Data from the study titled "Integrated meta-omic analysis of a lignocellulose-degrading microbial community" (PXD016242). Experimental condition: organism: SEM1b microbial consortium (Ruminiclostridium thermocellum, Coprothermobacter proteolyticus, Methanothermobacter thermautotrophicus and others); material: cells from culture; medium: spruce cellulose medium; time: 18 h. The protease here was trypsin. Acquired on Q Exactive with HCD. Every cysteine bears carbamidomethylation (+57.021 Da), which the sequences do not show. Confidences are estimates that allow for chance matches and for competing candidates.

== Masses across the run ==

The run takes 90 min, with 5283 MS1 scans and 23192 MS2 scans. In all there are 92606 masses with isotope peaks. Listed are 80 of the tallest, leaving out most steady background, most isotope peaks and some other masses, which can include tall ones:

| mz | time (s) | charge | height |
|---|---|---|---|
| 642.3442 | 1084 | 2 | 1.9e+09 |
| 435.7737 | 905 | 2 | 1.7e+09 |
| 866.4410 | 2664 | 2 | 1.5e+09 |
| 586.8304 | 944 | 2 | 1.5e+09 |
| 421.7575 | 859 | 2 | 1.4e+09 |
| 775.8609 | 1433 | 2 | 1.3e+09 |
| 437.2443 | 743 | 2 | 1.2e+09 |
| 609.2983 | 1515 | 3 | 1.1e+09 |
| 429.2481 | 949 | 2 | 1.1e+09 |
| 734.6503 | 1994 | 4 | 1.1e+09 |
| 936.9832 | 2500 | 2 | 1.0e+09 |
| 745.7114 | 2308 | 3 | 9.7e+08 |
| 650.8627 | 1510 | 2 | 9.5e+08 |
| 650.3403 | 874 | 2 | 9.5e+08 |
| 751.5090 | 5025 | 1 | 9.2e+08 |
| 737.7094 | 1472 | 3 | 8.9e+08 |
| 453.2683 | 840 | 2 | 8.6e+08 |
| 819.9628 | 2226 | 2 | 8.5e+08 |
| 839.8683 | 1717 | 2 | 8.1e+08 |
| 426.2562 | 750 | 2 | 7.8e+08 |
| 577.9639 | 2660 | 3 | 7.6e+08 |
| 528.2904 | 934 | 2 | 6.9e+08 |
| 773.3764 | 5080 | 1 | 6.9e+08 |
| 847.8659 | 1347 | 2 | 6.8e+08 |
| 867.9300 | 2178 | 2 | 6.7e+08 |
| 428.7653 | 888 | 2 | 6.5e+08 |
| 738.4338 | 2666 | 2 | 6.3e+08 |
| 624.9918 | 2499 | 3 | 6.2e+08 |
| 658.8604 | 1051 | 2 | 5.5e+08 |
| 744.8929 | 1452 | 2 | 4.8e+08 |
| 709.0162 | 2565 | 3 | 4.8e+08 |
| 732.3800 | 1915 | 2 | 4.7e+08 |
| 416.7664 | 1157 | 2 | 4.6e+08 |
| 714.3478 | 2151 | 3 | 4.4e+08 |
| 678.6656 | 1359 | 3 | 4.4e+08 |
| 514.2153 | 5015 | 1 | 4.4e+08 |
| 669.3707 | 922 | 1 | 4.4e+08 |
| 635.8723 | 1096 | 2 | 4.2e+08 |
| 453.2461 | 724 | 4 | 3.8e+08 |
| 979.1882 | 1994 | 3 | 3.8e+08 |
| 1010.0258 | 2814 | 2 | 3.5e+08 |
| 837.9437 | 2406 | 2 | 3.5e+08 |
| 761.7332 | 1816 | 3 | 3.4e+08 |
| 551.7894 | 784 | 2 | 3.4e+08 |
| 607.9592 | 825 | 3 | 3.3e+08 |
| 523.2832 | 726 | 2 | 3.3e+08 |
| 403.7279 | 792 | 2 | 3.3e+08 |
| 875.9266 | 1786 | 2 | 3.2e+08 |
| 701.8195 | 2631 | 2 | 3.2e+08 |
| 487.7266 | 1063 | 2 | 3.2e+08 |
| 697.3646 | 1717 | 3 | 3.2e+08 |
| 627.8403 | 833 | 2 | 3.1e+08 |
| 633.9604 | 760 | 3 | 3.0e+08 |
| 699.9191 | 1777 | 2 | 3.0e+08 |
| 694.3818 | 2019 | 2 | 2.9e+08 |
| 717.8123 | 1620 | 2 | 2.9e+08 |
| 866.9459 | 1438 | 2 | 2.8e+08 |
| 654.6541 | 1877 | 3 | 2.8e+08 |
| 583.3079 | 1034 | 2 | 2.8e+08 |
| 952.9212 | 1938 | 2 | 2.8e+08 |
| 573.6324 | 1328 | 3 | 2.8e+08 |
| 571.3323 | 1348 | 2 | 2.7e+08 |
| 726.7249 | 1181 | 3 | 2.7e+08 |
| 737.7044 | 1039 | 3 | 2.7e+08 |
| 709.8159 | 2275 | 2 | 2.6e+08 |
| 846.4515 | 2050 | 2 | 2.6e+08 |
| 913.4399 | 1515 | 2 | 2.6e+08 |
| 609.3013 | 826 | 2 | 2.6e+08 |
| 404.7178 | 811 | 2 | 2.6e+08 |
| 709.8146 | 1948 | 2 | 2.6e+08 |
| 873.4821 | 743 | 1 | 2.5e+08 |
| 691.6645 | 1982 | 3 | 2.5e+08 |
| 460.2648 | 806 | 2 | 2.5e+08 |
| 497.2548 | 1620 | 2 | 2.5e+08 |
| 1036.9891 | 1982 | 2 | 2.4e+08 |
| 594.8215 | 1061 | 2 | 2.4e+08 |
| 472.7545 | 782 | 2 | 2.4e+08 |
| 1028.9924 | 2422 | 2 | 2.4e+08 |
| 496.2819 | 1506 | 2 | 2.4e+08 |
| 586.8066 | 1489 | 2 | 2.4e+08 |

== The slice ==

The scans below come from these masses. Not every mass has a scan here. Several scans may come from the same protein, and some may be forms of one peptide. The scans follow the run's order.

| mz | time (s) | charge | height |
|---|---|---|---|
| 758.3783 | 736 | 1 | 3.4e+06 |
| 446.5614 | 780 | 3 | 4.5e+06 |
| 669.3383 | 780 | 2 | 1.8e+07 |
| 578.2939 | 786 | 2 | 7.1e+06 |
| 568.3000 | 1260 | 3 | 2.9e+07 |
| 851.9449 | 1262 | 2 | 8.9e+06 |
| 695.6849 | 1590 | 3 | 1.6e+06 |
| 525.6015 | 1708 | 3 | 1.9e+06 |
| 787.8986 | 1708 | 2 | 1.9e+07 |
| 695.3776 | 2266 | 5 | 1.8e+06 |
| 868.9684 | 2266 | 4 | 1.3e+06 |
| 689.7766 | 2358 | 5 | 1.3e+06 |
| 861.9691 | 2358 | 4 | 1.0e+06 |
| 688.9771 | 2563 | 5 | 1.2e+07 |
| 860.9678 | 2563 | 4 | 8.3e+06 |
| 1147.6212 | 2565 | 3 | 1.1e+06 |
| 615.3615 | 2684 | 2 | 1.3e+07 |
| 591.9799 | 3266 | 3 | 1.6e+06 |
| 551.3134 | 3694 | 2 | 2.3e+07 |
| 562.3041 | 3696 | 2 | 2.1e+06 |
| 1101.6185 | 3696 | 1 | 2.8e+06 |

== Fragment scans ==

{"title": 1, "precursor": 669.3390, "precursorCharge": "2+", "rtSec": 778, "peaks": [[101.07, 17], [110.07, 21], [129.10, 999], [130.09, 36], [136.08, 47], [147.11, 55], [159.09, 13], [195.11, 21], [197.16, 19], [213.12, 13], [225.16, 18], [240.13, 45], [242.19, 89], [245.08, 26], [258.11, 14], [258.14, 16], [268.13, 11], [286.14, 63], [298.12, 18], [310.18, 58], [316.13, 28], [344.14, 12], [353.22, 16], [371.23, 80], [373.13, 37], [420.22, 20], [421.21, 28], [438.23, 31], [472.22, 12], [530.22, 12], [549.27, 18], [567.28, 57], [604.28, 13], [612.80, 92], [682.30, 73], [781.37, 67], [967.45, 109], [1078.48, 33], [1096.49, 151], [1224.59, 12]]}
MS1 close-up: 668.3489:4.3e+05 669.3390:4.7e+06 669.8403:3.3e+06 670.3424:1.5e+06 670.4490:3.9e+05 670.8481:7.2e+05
Ions assigned: 101.07 -> immonium Q; 129.10 -> y1-H2O; 130.09 -> y1-NH3; 136.08 -> immonium Y; 147.11 -> y1; 159.09 -> immonium W; 225.16 -> b2-NH3; 240.13 -> internal KE-H2O; 242.19 -> b2; 245.08 -> internal DE; 258.11 -> internal EQ; 258.14 -> internal KE; 298.12 -> internal EW-H2O; 310.18 -> y2; 316.13 -> internal EW; 344.14 -> internal VDE; 353.22 -> b3-H2O; 371.23 -> b3; 373.13 -> internal DEQ; 420.22 -> y3-H2O; 421.21 -> y3-NH3; 438.23 -> y3; 530.22 -> internal EWVD; 549.27 -> y4-H2O; 567.28 -> y4; 604.28 -> y9-NH3 2+; 612.80 -> y9 2+; 682.30 -> y5; 781.37 -> y6; 967.45 -> y7; 1078.48 -> y8-H2O; 1096.49 -> y8; 1224.59 -> y9
Proposed sequence: IKEWVDEQYK (very high)
Source protein: Pyruvate carboxyltransferase (Cthe_3157, A3DK73, Acetivibrio thermocellus)

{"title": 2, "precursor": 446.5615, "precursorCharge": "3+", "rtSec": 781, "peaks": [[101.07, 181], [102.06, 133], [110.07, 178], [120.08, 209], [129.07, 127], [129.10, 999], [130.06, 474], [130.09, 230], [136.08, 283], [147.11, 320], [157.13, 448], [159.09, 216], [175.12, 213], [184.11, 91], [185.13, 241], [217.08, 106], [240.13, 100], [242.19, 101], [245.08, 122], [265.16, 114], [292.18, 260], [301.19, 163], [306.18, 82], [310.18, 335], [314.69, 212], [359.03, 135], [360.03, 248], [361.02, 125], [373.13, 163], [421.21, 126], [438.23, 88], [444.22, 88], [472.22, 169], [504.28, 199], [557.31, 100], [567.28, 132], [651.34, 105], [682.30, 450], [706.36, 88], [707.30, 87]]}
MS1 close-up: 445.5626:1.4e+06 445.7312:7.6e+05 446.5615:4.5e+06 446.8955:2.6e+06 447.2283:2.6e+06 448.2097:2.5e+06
The same neutral mass as scan 1, at another charge and at about the same time. Shared peaks include scan 1's b2, y1, y2, y3, y4 and y5.
Ions assigned: 101.07 -> immonium Q; 102.06 -> immonium E; 129.10 -> y1-H2O; 130.09 -> y1-NH3; 136.08 -> immonium Y; 147.11 -> y1; 159.09 -> immonium W; 242.19 -> b2; 310.18 -> y2; 373.13 -> internal DEQ; 421.21 -> y3-NH3; 438.23 -> y3; 444.22 -> internal KEW; 557.31 -> b4; 567.28 -> y4; 682.30 -> y5
Proposed sequence: IKEWVDEQYK (very high)
Source protein: Pyruvate carboxyltransferase (Cthe_3157, A3DK73, Acetivibrio thermocellus)

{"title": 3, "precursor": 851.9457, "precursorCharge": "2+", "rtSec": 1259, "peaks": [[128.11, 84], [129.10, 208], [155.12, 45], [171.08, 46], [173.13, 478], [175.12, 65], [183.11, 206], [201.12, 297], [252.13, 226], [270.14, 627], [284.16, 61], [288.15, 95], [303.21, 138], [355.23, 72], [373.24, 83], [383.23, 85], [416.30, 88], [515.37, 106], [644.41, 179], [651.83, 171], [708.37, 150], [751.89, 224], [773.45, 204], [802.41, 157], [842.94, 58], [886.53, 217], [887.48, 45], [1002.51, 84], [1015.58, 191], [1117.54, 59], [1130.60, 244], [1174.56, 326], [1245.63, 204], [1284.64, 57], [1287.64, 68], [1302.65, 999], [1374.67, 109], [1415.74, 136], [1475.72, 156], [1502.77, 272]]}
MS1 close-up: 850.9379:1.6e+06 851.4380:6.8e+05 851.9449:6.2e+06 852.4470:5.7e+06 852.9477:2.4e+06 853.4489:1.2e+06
Ions assigned: 129.10 -> y1-H2O; 173.13 -> a2; 183.11 -> b2-H2O; 201.12 -> b2; 270.14 -> b3-H2O; 288.15 -> b3; 303.21 -> y2; 383.23 -> b4-H2O; 416.30 -> y3; 515.37 -> y4; 644.41 -> y5; 651.83 -> y11 2+; 708.37 -> y12 2+; 751.89 -> y13 2+; 773.45 -> y6; 802.41 -> y14 2+; 842.94 -> p-H2O 2+; 886.53 -> y7; 1015.58 -> y8; 1130.60 -> y9; 1245.63 -> y10; 1284.64 -> y11-H2O; 1302.65 -> y11; 1415.74 -> y12; 1502.77 -> y13
Proposed sequence: VTSIGDDELEEVIRK (very high)
Source protein: Pyruvate carboxyltransferase (Cthe_3157, A3DK73, Acetivibrio thermocellus)

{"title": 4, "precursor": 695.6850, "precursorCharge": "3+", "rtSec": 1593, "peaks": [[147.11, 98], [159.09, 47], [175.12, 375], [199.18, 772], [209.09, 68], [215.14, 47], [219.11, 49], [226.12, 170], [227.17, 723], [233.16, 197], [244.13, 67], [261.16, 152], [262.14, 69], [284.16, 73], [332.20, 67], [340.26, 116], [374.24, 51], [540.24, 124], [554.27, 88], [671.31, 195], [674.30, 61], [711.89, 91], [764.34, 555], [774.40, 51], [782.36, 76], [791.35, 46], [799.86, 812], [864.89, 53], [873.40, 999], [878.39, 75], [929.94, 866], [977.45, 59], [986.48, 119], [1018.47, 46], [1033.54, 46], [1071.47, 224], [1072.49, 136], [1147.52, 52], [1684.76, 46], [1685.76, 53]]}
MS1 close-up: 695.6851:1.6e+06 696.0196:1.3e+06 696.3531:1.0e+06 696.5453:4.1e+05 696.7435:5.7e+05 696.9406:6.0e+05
Ions assigned: 175.12 -> y1; 199.18 -> a2; 219.11 -> internal FA; 227.17 -> b2; 233.16 -> internal LF-CO; 261.16 -> internal LF; 332.20 -> internal LFA; 340.26 -> b3; 374.24 -> internal LLF; 540.24 -> y4; 671.31 -> y11 2+; 764.34 -> y13 2+; 791.35 -> y14-NH3 2+; 799.86 -> y14 2+; 864.89 -> y15-NH3 2+; 873.40 -> y15 2+; 929.94 -> y16 2+; 986.48 -> y17 2+; 1071.47 -> y9
Proposed sequence: LLLFAGENRPSFAESYDR (very high)
Source protein: AMP-dependent synthetase and ligase (Cthe_3124, A3DK40, Acetivibrio thermocellus)

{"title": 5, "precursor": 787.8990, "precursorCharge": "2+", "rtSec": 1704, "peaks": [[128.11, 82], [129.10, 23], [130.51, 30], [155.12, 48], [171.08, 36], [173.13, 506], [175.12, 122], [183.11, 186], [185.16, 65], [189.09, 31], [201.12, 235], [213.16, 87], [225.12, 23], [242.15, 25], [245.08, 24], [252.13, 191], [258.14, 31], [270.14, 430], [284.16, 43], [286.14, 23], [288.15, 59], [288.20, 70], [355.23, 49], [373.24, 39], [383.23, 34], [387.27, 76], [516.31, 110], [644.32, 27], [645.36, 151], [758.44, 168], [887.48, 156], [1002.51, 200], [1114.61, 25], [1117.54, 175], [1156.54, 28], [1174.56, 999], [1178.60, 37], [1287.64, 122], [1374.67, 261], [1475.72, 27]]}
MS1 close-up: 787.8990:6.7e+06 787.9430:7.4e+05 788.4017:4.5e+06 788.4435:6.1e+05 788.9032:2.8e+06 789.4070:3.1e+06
Relative to scan 3, this peptide measures about 128.09 Da lighter. Shared peaks include scan 3's b2 and b3. Moved by the same mass: that scan's y2 to 175.12 (y1 here), y3 to 288.20 (y2 here), y4 to 387.27 (y3 here), y5 to 516.31 (y4 here), y6 to 645.36 (y5 here).
Ions assigned: 171.08 -> internal TS-H2O; 173.13 -> a2; 175.12 -> y1; 183.11 -> b2-H2O; 185.16 -> internal VI-CO; 189.09 -> internal TS; 201.12 -> b2; 213.16 -> internal VI; 245.08 -> internal DE; 258.14 -> internal SIG; 270.14 -> b3-H2O; 286.14 -> internal IGD; 288.15 -> b3; 288.20 -> y2; 383.23 -> b4-H2O; 387.27 -> y3; 516.31 -> y4; 644.32 -> y11 2+; 645.36 -> y5; 758.44 -> y6; 887.48 -> y7; 1002.51 -> y8; 1117.54 -> y9; 1156.54 -> y10-H2O; 1174.56 -> y10; 1287.64 -> y11; 1374.67 -> y12; 1475.72 -> y13
Proposed sequence: VTSIGDDELEEVIR (very high)
Source protein: Pyruvate carboxyltransferase (Cthe_3157, A3DK73, Acetivibrio thermocellus)

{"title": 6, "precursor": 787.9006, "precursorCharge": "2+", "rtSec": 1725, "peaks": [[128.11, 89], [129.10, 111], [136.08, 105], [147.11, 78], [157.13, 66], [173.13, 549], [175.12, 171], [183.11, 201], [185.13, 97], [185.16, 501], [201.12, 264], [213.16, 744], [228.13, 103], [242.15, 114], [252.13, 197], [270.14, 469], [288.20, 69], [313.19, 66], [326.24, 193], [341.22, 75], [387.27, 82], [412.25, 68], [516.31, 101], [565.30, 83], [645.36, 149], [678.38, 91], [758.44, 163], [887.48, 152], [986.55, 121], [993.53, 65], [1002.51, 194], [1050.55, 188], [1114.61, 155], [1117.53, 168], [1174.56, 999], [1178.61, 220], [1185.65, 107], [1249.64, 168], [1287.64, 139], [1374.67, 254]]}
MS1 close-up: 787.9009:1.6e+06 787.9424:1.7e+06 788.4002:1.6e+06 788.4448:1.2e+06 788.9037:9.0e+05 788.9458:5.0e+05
Same precursor as scan 5 and at about the same time. Recurring here: that scan's y5, y6, y7, y8, y9, y10, y11 and y12.
Ions assigned: 173.13 -> a2; 175.12 -> y1; 183.11 -> b2-H2O; 185.16 -> internal VI-CO; 201.12 -> b2; 213.16 -> internal VI; 270.14 -> b3-H2O; 288.20 -> y2; 387.27 -> y3; 516.31 -> y4; 645.36 -> y5; 758.44 -> y6; 887.48 -> y7; 1002.51 -> y8; 1117.53 -> y9; 1174.56 -> y10; 1287.64 -> y11; 1374.67 -> y12
Proposed sequence: VTSIGDDELEEVIR (very high)
Source protein: Pyruvate carboxyltransferase (Cthe_3157, A3DK73, Acetivibrio thermocellus)

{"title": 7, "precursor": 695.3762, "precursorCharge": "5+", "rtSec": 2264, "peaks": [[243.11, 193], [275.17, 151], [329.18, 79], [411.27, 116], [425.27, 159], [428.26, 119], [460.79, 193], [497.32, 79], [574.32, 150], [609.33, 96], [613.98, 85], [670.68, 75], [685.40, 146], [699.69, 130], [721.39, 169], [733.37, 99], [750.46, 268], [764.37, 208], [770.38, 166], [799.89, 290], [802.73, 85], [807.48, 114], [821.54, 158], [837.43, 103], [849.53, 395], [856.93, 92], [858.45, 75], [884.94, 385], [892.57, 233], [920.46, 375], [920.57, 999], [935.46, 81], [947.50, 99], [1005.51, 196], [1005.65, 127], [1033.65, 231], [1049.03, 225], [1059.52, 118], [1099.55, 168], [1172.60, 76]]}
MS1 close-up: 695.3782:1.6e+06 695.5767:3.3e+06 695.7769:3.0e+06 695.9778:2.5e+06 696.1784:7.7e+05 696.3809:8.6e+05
Ions assigned: 243.11 -> internal NQ; 275.17 -> y3; 329.18 -> internal SGLA; 425.27 -> b8 2+; 460.79 -> b9 2+; 497.32 -> b4; 574.32 -> y6; 613.98 -> y17 3+; 670.68 -> y19 3+; 699.69 -> y20 3+; 721.39 -> y7; 733.37 -> y21 3+; 750.46 -> b7; 764.37 -> y13 2+; 799.89 -> y14 2+; 821.54 -> a8; 849.53 -> b8; 858.45 -> y8; 884.94 -> y16 2+; 892.57 -> a9; 920.46 -> y17 2+; 920.57 -> b9; 1005.51 -> y19 2+; 1005.65 -> a10; 1033.65 -> b10; 1049.03 -> y20 2+; 1059.52 -> y10; 1099.55 -> y21 2+; 1172.60 -> y11
Proposed sequence: LLNRPVGVAINQTSGLAGIAHW(diox)INSHFGLEGAK (high)
Source protein: Pyruvate carboxyltransferase (Cthe_3157, A3DK73, Acetivibrio thermocellus)

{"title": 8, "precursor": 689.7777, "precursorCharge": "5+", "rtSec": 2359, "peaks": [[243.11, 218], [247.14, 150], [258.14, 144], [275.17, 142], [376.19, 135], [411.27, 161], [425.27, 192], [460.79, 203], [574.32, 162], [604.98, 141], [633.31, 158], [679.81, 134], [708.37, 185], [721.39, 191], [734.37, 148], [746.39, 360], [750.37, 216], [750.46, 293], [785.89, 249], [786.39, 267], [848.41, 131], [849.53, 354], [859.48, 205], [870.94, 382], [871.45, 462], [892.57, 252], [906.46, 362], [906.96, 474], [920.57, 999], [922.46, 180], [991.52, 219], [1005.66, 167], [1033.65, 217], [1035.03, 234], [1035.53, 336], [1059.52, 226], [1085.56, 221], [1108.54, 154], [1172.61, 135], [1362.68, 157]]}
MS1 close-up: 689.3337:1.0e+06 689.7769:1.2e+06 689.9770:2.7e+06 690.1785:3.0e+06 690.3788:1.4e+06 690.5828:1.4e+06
Against scan 7, the neutral mass is about 27.99 Da lighter. Recurring here: that scan's b9, b9 2+, b10, y3, y6, y7, y10 and y11. Shifted by that mass, divided by the ion's charge: scan 7's y13 2+ to 750.37, y14 2+ to 785.89, y16 2+ to 870.94, y17 2+ to 906.46, y19 2+ to 991.52.
Ions assigned: 243.11 -> internal NQ; 258.14 -> y3-NH3; 275.17 -> y3; 425.27 -> b8 2+; 460.79 -> b9 2+; 574.32 -> y6; 721.39 -> y7; 750.37 -> y13 2+; 750.46 -> b7; 785.89 -> y14 2+; 786.39 -> y14 2+ isotope; 849.53 -> b8; 870.94 -> y16 2+; 871.45 -> y16 2+ isotope; 892.57 -> a9; 906.46 -> y17 2+; 906.96 -> y17 2+ isotope; 920.57 -> b9; 991.52 -> y19 2+; 1005.66 -> a10; 1033.65 -> b10; 1035.03 -> y20 2+; 1035.53 -> y20 2+ isotope; 1059.52 -> y10; 1085.56 -> y21 2+; 1172.61 -> y11; 1362.68 -> y12
Proposed sequence: LLNRPVGVAINQTSGLAGIAHW(kyn)INSHFGLEGAK (high)
Source protein: Pyruvate carboxyltransferase (Cthe_3157, A3DK73, Acetivibrio thermocellus)

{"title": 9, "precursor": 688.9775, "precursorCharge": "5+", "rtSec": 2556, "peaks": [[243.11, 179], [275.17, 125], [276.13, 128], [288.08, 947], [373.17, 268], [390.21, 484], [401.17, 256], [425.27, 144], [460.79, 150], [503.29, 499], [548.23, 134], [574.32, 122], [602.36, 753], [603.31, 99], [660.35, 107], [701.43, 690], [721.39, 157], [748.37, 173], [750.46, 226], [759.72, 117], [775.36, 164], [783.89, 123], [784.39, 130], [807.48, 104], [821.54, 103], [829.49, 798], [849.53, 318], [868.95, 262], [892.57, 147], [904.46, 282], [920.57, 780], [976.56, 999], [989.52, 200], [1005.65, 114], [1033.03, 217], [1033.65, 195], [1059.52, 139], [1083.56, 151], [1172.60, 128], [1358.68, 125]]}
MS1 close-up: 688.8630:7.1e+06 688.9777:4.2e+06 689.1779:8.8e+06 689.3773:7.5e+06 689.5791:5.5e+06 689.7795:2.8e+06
Against scan 8, this peptide measures about 4.00 Da lighter. Recurring here: that scan's b9, b9 2+, b10, y3, y6, y7, y10 and y11. Shifted by that mass, divided by the ion's charge: scan 8's y12 to 1358.68, y13 2+ to 748.37, y14 2+ to 783.89, y16 2+ to 868.95, y17 2+ to 904.46.
Ions assigned: 275.17 -> y3; 425.27 -> b8 2+; 460.79 -> b9 2+; 574.32 -> y6; 603.31 -> y17 3+; 721.39 -> y7; 748.37 -> y13 2+; 750.46 -> b7; 783.89 -> y14 2+; 784.39 -> y14 2+ isotope; 849.53 -> b8; 868.95 -> y16 2+; 892.57 -> a9; 904.46 -> y17 2+; 920.57 -> b9; 989.52 -> y19 2+; 1005.65 -> a10; 1033.03 -> y20 2+; 1033.65 -> b10; 1059.52 -> y10; 1083.56 -> y21 2+; 1172.60 -> y11; 1358.68 -> y12
Proposed sequence: LLNRPVGVAINQTSGLAGIAHWINSHFGLEGAK (very high)
Source protein: Pyruvate carboxyltransferase (Cthe_3157, A3DK73, Acetivibrio thermocellus)
Probable co-eluting peptide: DGDIFQVVLSQR [z=2] - 288.08 -> b3; 390.21 -> y3; 401.17 -> b4; 503.29 -> y4; 548.23 -> b5; 602.36 -> y5; 701.43 -> y6; 775.36 -> b7; 829.49 -> y7; 976.56 -> y8

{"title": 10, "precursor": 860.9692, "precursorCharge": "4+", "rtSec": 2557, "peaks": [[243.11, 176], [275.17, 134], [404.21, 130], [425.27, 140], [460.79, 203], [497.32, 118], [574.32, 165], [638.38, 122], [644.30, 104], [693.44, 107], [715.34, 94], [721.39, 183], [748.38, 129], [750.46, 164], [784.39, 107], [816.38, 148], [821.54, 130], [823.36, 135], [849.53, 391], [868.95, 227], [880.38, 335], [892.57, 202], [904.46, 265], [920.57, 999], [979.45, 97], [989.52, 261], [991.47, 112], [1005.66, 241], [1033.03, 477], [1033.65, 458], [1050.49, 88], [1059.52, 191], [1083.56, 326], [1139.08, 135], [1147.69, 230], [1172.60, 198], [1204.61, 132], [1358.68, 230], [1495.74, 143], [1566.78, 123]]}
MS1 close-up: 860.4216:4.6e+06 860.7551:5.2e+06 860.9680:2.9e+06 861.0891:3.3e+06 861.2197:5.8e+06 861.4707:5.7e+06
The same neutral mass as scan 9, at another charge and at about the same time. Recurring here: scan 9's y11, y12, y13 2+, y16 2+, y17 2+, y19 2+, y20 2+ and y21 2+.
Ions assigned: 243.11 -> internal NQ; 275.17 -> y3; 404.21 -> y4; 425.27 -> b8 2+; 460.79 -> b9 2+; 497.32 -> b4; 574.32 -> y6; 638.38 -> b12 2+; 693.44 -> b6; 721.39 -> y7; 748.38 -> y13 2+; 750.46 -> b7; 821.54 -> a8; 849.53 -> b8; 868.95 -> y16 2+; 892.57 -> a9; 904.46 -> y17 2+; 920.57 -> b9; 989.52 -> y19 2+; 1005.66 -> a10; 1033.03 -> y20 2+; 1033.65 -> b10; 1059.52 -> y10; 1083.56 -> y21 2+; 1139.08 -> y22-NH3 2+; 1147.69 -> b11; 1172.60 -> y11; 1204.61 -> y23 2+; 1358.68 -> y12; 1495.74 -> y13; 1566.78 -> y14
Proposed sequence: LLNRPVGVAINQTSGLAGIAHWINSHFGLEGAK (very high)
Source protein: Pyruvate carboxyltransferase (Cthe_3157, A3DK73, Acetivibrio thermocellus)
Probable co-eluting peptide: AGAAEMLAFQPDTIIAVGGGSAM(ox)DAAK [z=3] - 644.30 -> b7; 715.34 -> b8; 823.36 -> y9; 880.38 -> y10; 979.45 -> y11; 1050.49 -> y12

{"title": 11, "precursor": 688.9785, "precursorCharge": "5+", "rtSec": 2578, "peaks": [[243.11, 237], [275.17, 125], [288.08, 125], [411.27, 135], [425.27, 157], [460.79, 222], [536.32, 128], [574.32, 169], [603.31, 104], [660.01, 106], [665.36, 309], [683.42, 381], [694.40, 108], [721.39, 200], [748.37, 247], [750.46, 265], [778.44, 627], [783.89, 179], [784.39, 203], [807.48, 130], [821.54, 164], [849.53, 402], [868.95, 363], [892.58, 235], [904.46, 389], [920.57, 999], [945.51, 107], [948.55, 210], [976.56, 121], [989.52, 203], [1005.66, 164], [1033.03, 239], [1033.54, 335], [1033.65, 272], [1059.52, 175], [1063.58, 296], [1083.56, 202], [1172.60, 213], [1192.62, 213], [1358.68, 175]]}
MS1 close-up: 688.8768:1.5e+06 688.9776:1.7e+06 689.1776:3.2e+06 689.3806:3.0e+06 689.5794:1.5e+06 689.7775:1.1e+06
Same precursor as scan 9 and at about the same time. The peaks in common include scan 9's y13 2+, y14 2+, y16 2+, y17 2+, y17 3+, y19 2+, y20 2+ and y21 2+.
Ions assigned: 243.11 -> internal NQ; 275.17 -> y3; 425.27 -> b8 2+; 460.79 -> b9 2+; 574.32 -> y6; 603.31 -> y17 3+; 660.01 -> y19 3+; 721.39 -> y7; 748.37 -> y13 2+; 750.46 -> b7; 783.89 -> y14 2+; 784.39 -> y14 2+ isotope; 821.54 -> a8; 849.53 -> b8; 868.95 -> y16 2+; 892.58 -> a9; 904.46 -> y17 2+; 920.57 -> b9; 989.52 -> y19 2+; 1005.66 -> a10; 1033.03 -> y20 2+; 1033.54 -> y20 2+ isotope; 1033.65 -> b10; 1059.52 -> y10; 1083.56 -> y21 2+; 1172.60 -> y11; 1358.68 -> y12
Proposed sequence: LLNRPVGVAINQTSGLAGIAHWINSHFGLEGAK (very high)
Source protein: Pyruvate carboxyltransferase (Cthe_3157, A3DK73, Acetivibrio thermocellus)

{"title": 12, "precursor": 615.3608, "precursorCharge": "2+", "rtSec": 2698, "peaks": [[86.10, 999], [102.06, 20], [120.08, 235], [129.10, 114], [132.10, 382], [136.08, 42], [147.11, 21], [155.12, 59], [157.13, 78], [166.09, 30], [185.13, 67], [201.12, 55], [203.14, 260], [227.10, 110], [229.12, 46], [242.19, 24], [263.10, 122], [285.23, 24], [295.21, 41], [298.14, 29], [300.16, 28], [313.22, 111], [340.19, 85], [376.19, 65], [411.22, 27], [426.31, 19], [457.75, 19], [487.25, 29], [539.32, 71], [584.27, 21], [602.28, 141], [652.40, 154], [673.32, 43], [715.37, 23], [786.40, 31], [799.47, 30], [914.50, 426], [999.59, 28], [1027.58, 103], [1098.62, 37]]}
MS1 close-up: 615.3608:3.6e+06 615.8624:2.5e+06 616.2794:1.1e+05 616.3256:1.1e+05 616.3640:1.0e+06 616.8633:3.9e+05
Ions assigned: 86.10 -> immonium L/I; 102.06 -> immonium E; 120.08 -> immonium F; 132.10 -> y1; 185.13 -> y2-H2O; 201.12 -> internal DL-CO; 203.14 -> y2; 227.10 -> internal PE; 229.12 -> internal DL; 242.19 -> b2; 263.10 -> internal FD; 285.23 -> a3; 295.21 -> b3-H2O; 298.14 -> internal APE; 300.16 -> internal DLA; 313.22 -> b3; 340.19 -> internal PEI; 376.19 -> internal IFD; 411.22 -> internal LAPE; 457.75 -> b8 2+; 487.25 -> internal PEIF; 539.32 -> b5; 602.28 -> internal PEIFD; 652.40 -> b6; 715.37 -> internal PEIFDL; 799.47 -> b7; 914.50 -> b8; 999.59 -> a9; 1027.58 -> b9; 1098.62 -> b10
Proposed sequence: KLAPEIFDLAL (very high)
Source protein: Pyruvate carboxyltransferase (Cthe_3157, A3DK73, Acetivibrio thermocellus)

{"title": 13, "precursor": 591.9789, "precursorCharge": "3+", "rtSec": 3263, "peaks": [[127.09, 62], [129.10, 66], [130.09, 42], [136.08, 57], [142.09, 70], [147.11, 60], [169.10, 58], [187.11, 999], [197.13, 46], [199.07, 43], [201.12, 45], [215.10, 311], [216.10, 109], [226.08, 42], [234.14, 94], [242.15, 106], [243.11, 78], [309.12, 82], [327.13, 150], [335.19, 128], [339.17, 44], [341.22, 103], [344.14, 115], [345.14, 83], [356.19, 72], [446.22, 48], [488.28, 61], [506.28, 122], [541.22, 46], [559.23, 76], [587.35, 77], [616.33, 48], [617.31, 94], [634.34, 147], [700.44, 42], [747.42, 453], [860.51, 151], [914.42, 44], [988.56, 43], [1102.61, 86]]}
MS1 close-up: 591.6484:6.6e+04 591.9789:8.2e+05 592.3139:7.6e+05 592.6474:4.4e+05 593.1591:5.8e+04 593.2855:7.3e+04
Ions assigned: no ion series assigned
Proposed sequence: no confident match

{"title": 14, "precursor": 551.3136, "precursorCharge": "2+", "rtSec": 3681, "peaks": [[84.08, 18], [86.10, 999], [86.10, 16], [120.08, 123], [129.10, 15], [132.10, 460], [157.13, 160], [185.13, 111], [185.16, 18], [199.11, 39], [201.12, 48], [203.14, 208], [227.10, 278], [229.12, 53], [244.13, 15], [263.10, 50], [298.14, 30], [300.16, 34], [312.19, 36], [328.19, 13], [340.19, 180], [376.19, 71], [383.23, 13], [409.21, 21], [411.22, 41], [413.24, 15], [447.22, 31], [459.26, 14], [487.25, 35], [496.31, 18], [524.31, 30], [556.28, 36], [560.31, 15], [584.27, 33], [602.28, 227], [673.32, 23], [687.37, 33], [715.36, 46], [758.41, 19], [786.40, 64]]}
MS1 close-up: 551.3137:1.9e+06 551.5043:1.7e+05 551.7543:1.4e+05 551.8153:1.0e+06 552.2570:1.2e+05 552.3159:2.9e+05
Relative to scan 12, this peptide measures about 128.09 Da lighter. The peaks in common include that scan's y1 and y2. Moved by the same mass: that scan's b3 to 185.13 (b2 here), b5 to 411.22 (b4 here), b6 to 524.31 (b5 here), b8 to 786.40 (b7 here).
Ions assigned: 86.10 -> immonium L/I; 120.08 -> immonium F; 132.10 -> y1; 157.13 -> a2; 185.13 -> b2; 199.11 -> internal PE-CO; 201.12 -> internal DL-CO; 203.14 -> y2; 227.10 -> internal PE; 229.12 -> internal DL; 263.10 -> internal FD; 298.14 -> internal APE; 300.16 -> internal DLA; 340.19 -> internal PEI; 376.19 -> internal IFD; 383.23 -> a4; 411.22 -> b4; 413.24 -> y4-H2O; 447.22 -> internal FDLA; 487.25 -> internal PEIF; 496.31 -> a5; 524.31 -> b5; 560.31 -> y5-H2O; 602.28 -> internal PEIFD; 715.36 -> internal PEIFDL; 758.41 -> a7; 786.40 -> b7
Proposed sequence: LAPEIFDLAL (very high)
Source protein: Pyruvate carboxyltransferase (Cthe_3157, A3DK73, Acetivibrio thermocellus)

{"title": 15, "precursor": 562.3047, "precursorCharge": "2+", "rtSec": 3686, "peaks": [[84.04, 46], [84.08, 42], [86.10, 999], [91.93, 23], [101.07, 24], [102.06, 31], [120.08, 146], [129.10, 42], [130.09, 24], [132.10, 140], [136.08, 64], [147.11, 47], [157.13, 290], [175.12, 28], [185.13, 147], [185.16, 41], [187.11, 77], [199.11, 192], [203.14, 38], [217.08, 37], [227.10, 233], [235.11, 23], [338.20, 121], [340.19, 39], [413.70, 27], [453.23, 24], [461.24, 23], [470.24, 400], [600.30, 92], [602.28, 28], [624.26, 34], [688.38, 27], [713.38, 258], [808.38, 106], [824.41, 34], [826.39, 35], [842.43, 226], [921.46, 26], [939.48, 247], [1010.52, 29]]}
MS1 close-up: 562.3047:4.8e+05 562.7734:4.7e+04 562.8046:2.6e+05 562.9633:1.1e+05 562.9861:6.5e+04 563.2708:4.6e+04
Relative to scan 14, this peptide measures about 21.98 Da heavier. Recurring here: scan 14's b2, y1 and y2. Moved by the same mass: scan 14's b7 to 808.38.
Ions assigned: 84.04 -> immonium E-H2O; 86.10 -> immonium L/I; 102.06 -> immonium E; 120.08 -> immonium F; 132.10 -> y1; 157.13 -> a2; 185.13 -> b2; 199.11 -> internal PE-CO; 203.14 -> y2; 227.10 -> internal PE; 340.19 -> internal PEI; 453.23 -> y4; 600.30 -> y5; 624.26 -> internal PEIFD(na); 713.38 -> y6; 808.38 -> b7; 824.41 -> y7-H2O; 842.43 -> y7; 921.46 -> b8; 939.48 -> y8; 1010.52 -> y9
Proposed sequence: LAPEIFDLAL plus a sodium ion in place of a proton (+21.982 Da), site not determined (high)
Source protein: Pyruvate carboxyltransferase (Cthe_3157, A3DK73, Acetivibrio thermocellus)

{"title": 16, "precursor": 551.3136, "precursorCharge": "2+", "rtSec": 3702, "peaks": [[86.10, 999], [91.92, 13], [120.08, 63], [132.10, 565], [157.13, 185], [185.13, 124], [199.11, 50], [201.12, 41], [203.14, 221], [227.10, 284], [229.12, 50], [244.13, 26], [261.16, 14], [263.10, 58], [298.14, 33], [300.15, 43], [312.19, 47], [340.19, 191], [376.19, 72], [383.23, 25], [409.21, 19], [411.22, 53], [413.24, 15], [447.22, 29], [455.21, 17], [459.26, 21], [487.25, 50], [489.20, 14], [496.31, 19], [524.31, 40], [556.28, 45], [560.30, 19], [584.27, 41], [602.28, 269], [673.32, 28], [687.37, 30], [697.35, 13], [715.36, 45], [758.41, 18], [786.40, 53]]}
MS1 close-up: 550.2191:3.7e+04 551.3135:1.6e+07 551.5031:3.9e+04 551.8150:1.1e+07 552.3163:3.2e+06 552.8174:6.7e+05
The same precursor as scan 14 and at about the same time. Recurring here: that scan's b2, b4, b5, b7, y1 and y2.
Ions assigned: 86.10 -> immonium L/I; 120.08 -> immonium F; 132.10 -> y1; 157.13 -> a2; 185.13 -> b2; 199.11 -> internal PE-CO; 201.12 -> internal DL-CO; 203.14 -> y2; 227.10 -> internal PE; 229.12 -> internal DL; 261.16 -> internal IF; 263.10 -> internal FD; 298.14 -> internal APE; 300.15 -> internal DLA; 340.19 -> internal PEI; 376.19 -> internal IFD; 383.23 -> a4; 411.22 -> b4; 413.24 -> y4-H2O; 447.22 -> internal FDLA; 487.25 -> internal PEIF; 496.31 -> a5; 524.31 -> b5; 560.30 -> y5-H2O; 602.28 -> internal PEIFD; 715.36 -> internal PEIFDL; 758.41 -> a7; 786.40 -> b7
Proposed sequence: LAPEIFDLAL (very high)
Source protein: Pyruvate carboxyltransferase (Cthe_3157, A3DK73, Acetivibrio thermocellus)

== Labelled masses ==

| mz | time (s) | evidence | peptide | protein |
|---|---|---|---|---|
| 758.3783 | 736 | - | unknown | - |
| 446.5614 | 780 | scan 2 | IKEWVDEQYK | Pyruvate carboxyltransferase (A3DK73) |
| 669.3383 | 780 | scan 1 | IKEWVDEQYK | Pyruvate carboxyltransferase (A3DK73) |
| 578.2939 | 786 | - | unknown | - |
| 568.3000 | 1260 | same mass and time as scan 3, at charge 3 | VTSIGDDELEEVIRK | Pyruvate carboxyltransferase (A3DK73) |
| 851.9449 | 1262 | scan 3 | VTSIGDDELEEVIRK | Pyruvate carboxyltransferase (A3DK73) |
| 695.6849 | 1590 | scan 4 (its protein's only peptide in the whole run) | LLLFAGENRPSFAESYDR | AMP-dependent synthetase and ligase (A3DK40) (rests on one peptide) |
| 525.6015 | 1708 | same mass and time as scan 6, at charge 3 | VTSIGDDELEEVIR | Pyruvate carboxyltransferase (A3DK73) |
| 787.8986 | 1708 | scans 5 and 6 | VTSIGDDELEEVIR | Pyruvate carboxyltransferase (A3DK73) |
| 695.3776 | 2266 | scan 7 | LLNRPVGVAINQTSGLAGIAHW(diox)INSHFGLEGAK | Pyruvate carboxyltransferase (A3DK73) |
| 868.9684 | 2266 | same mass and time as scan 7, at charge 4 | LLNRPVGVAINQTSGLAGIAHW(diox)INSHFGLEGAK | Pyruvate carboxyltransferase (A3DK73) |
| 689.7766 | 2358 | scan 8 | LLNRPVGVAINQTSGLAGIAHW(kyn)INSHFGLEGAK | Pyruvate carboxyltransferase (A3DK73) |
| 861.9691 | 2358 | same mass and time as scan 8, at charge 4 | LLNRPVGVAINQTSGLAGIAHW(kyn)INSHFGLEGAK | Pyruvate carboxyltransferase (A3DK73) |
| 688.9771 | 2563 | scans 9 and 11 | LLNRPVGVAINQTSGLAGIAHWINSHFGLEGAK | Pyruvate carboxyltransferase (A3DK73) |
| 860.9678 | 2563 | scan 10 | LLNRPVGVAINQTSGLAGIAHWINSHFGLEGAK | Pyruvate carboxyltransferase (A3DK73) |
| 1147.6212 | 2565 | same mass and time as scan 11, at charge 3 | LLNRPVGVAINQTSGLAGIAHWINSHFGLEGAK | Pyruvate carboxyltransferase (A3DK73) |
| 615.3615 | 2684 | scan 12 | KLAPEIFDLAL | Pyruvate carboxyltransferase (A3DK73) |
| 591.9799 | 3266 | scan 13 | unknown | - |
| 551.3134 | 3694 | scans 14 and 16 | LAPEIFDLAL | Pyruvate carboxyltransferase (A3DK73) |
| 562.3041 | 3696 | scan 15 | LAPEIFDLAL and a sodium ion in place of a proton (+21.982 Da), position not fixed by the fragments | Pyruvate carboxyltransferase (A3DK73) |
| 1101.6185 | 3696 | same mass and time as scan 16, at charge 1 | LAPEIFDLAL | Pyruvate carboxyltransferase (A3DK73) |

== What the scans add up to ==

- Scans 1, 2, 3, 5, 6, 7, 8, 9, 10, 11, 12, 14, 15 and 16: 6 peptides of Pyruvate carboxyltransferase (Cthe_3157, A3DK73, Acetivibrio thermocellus). These scans cover residues 378-410, 422-431 and 435-459 of its 459 residues.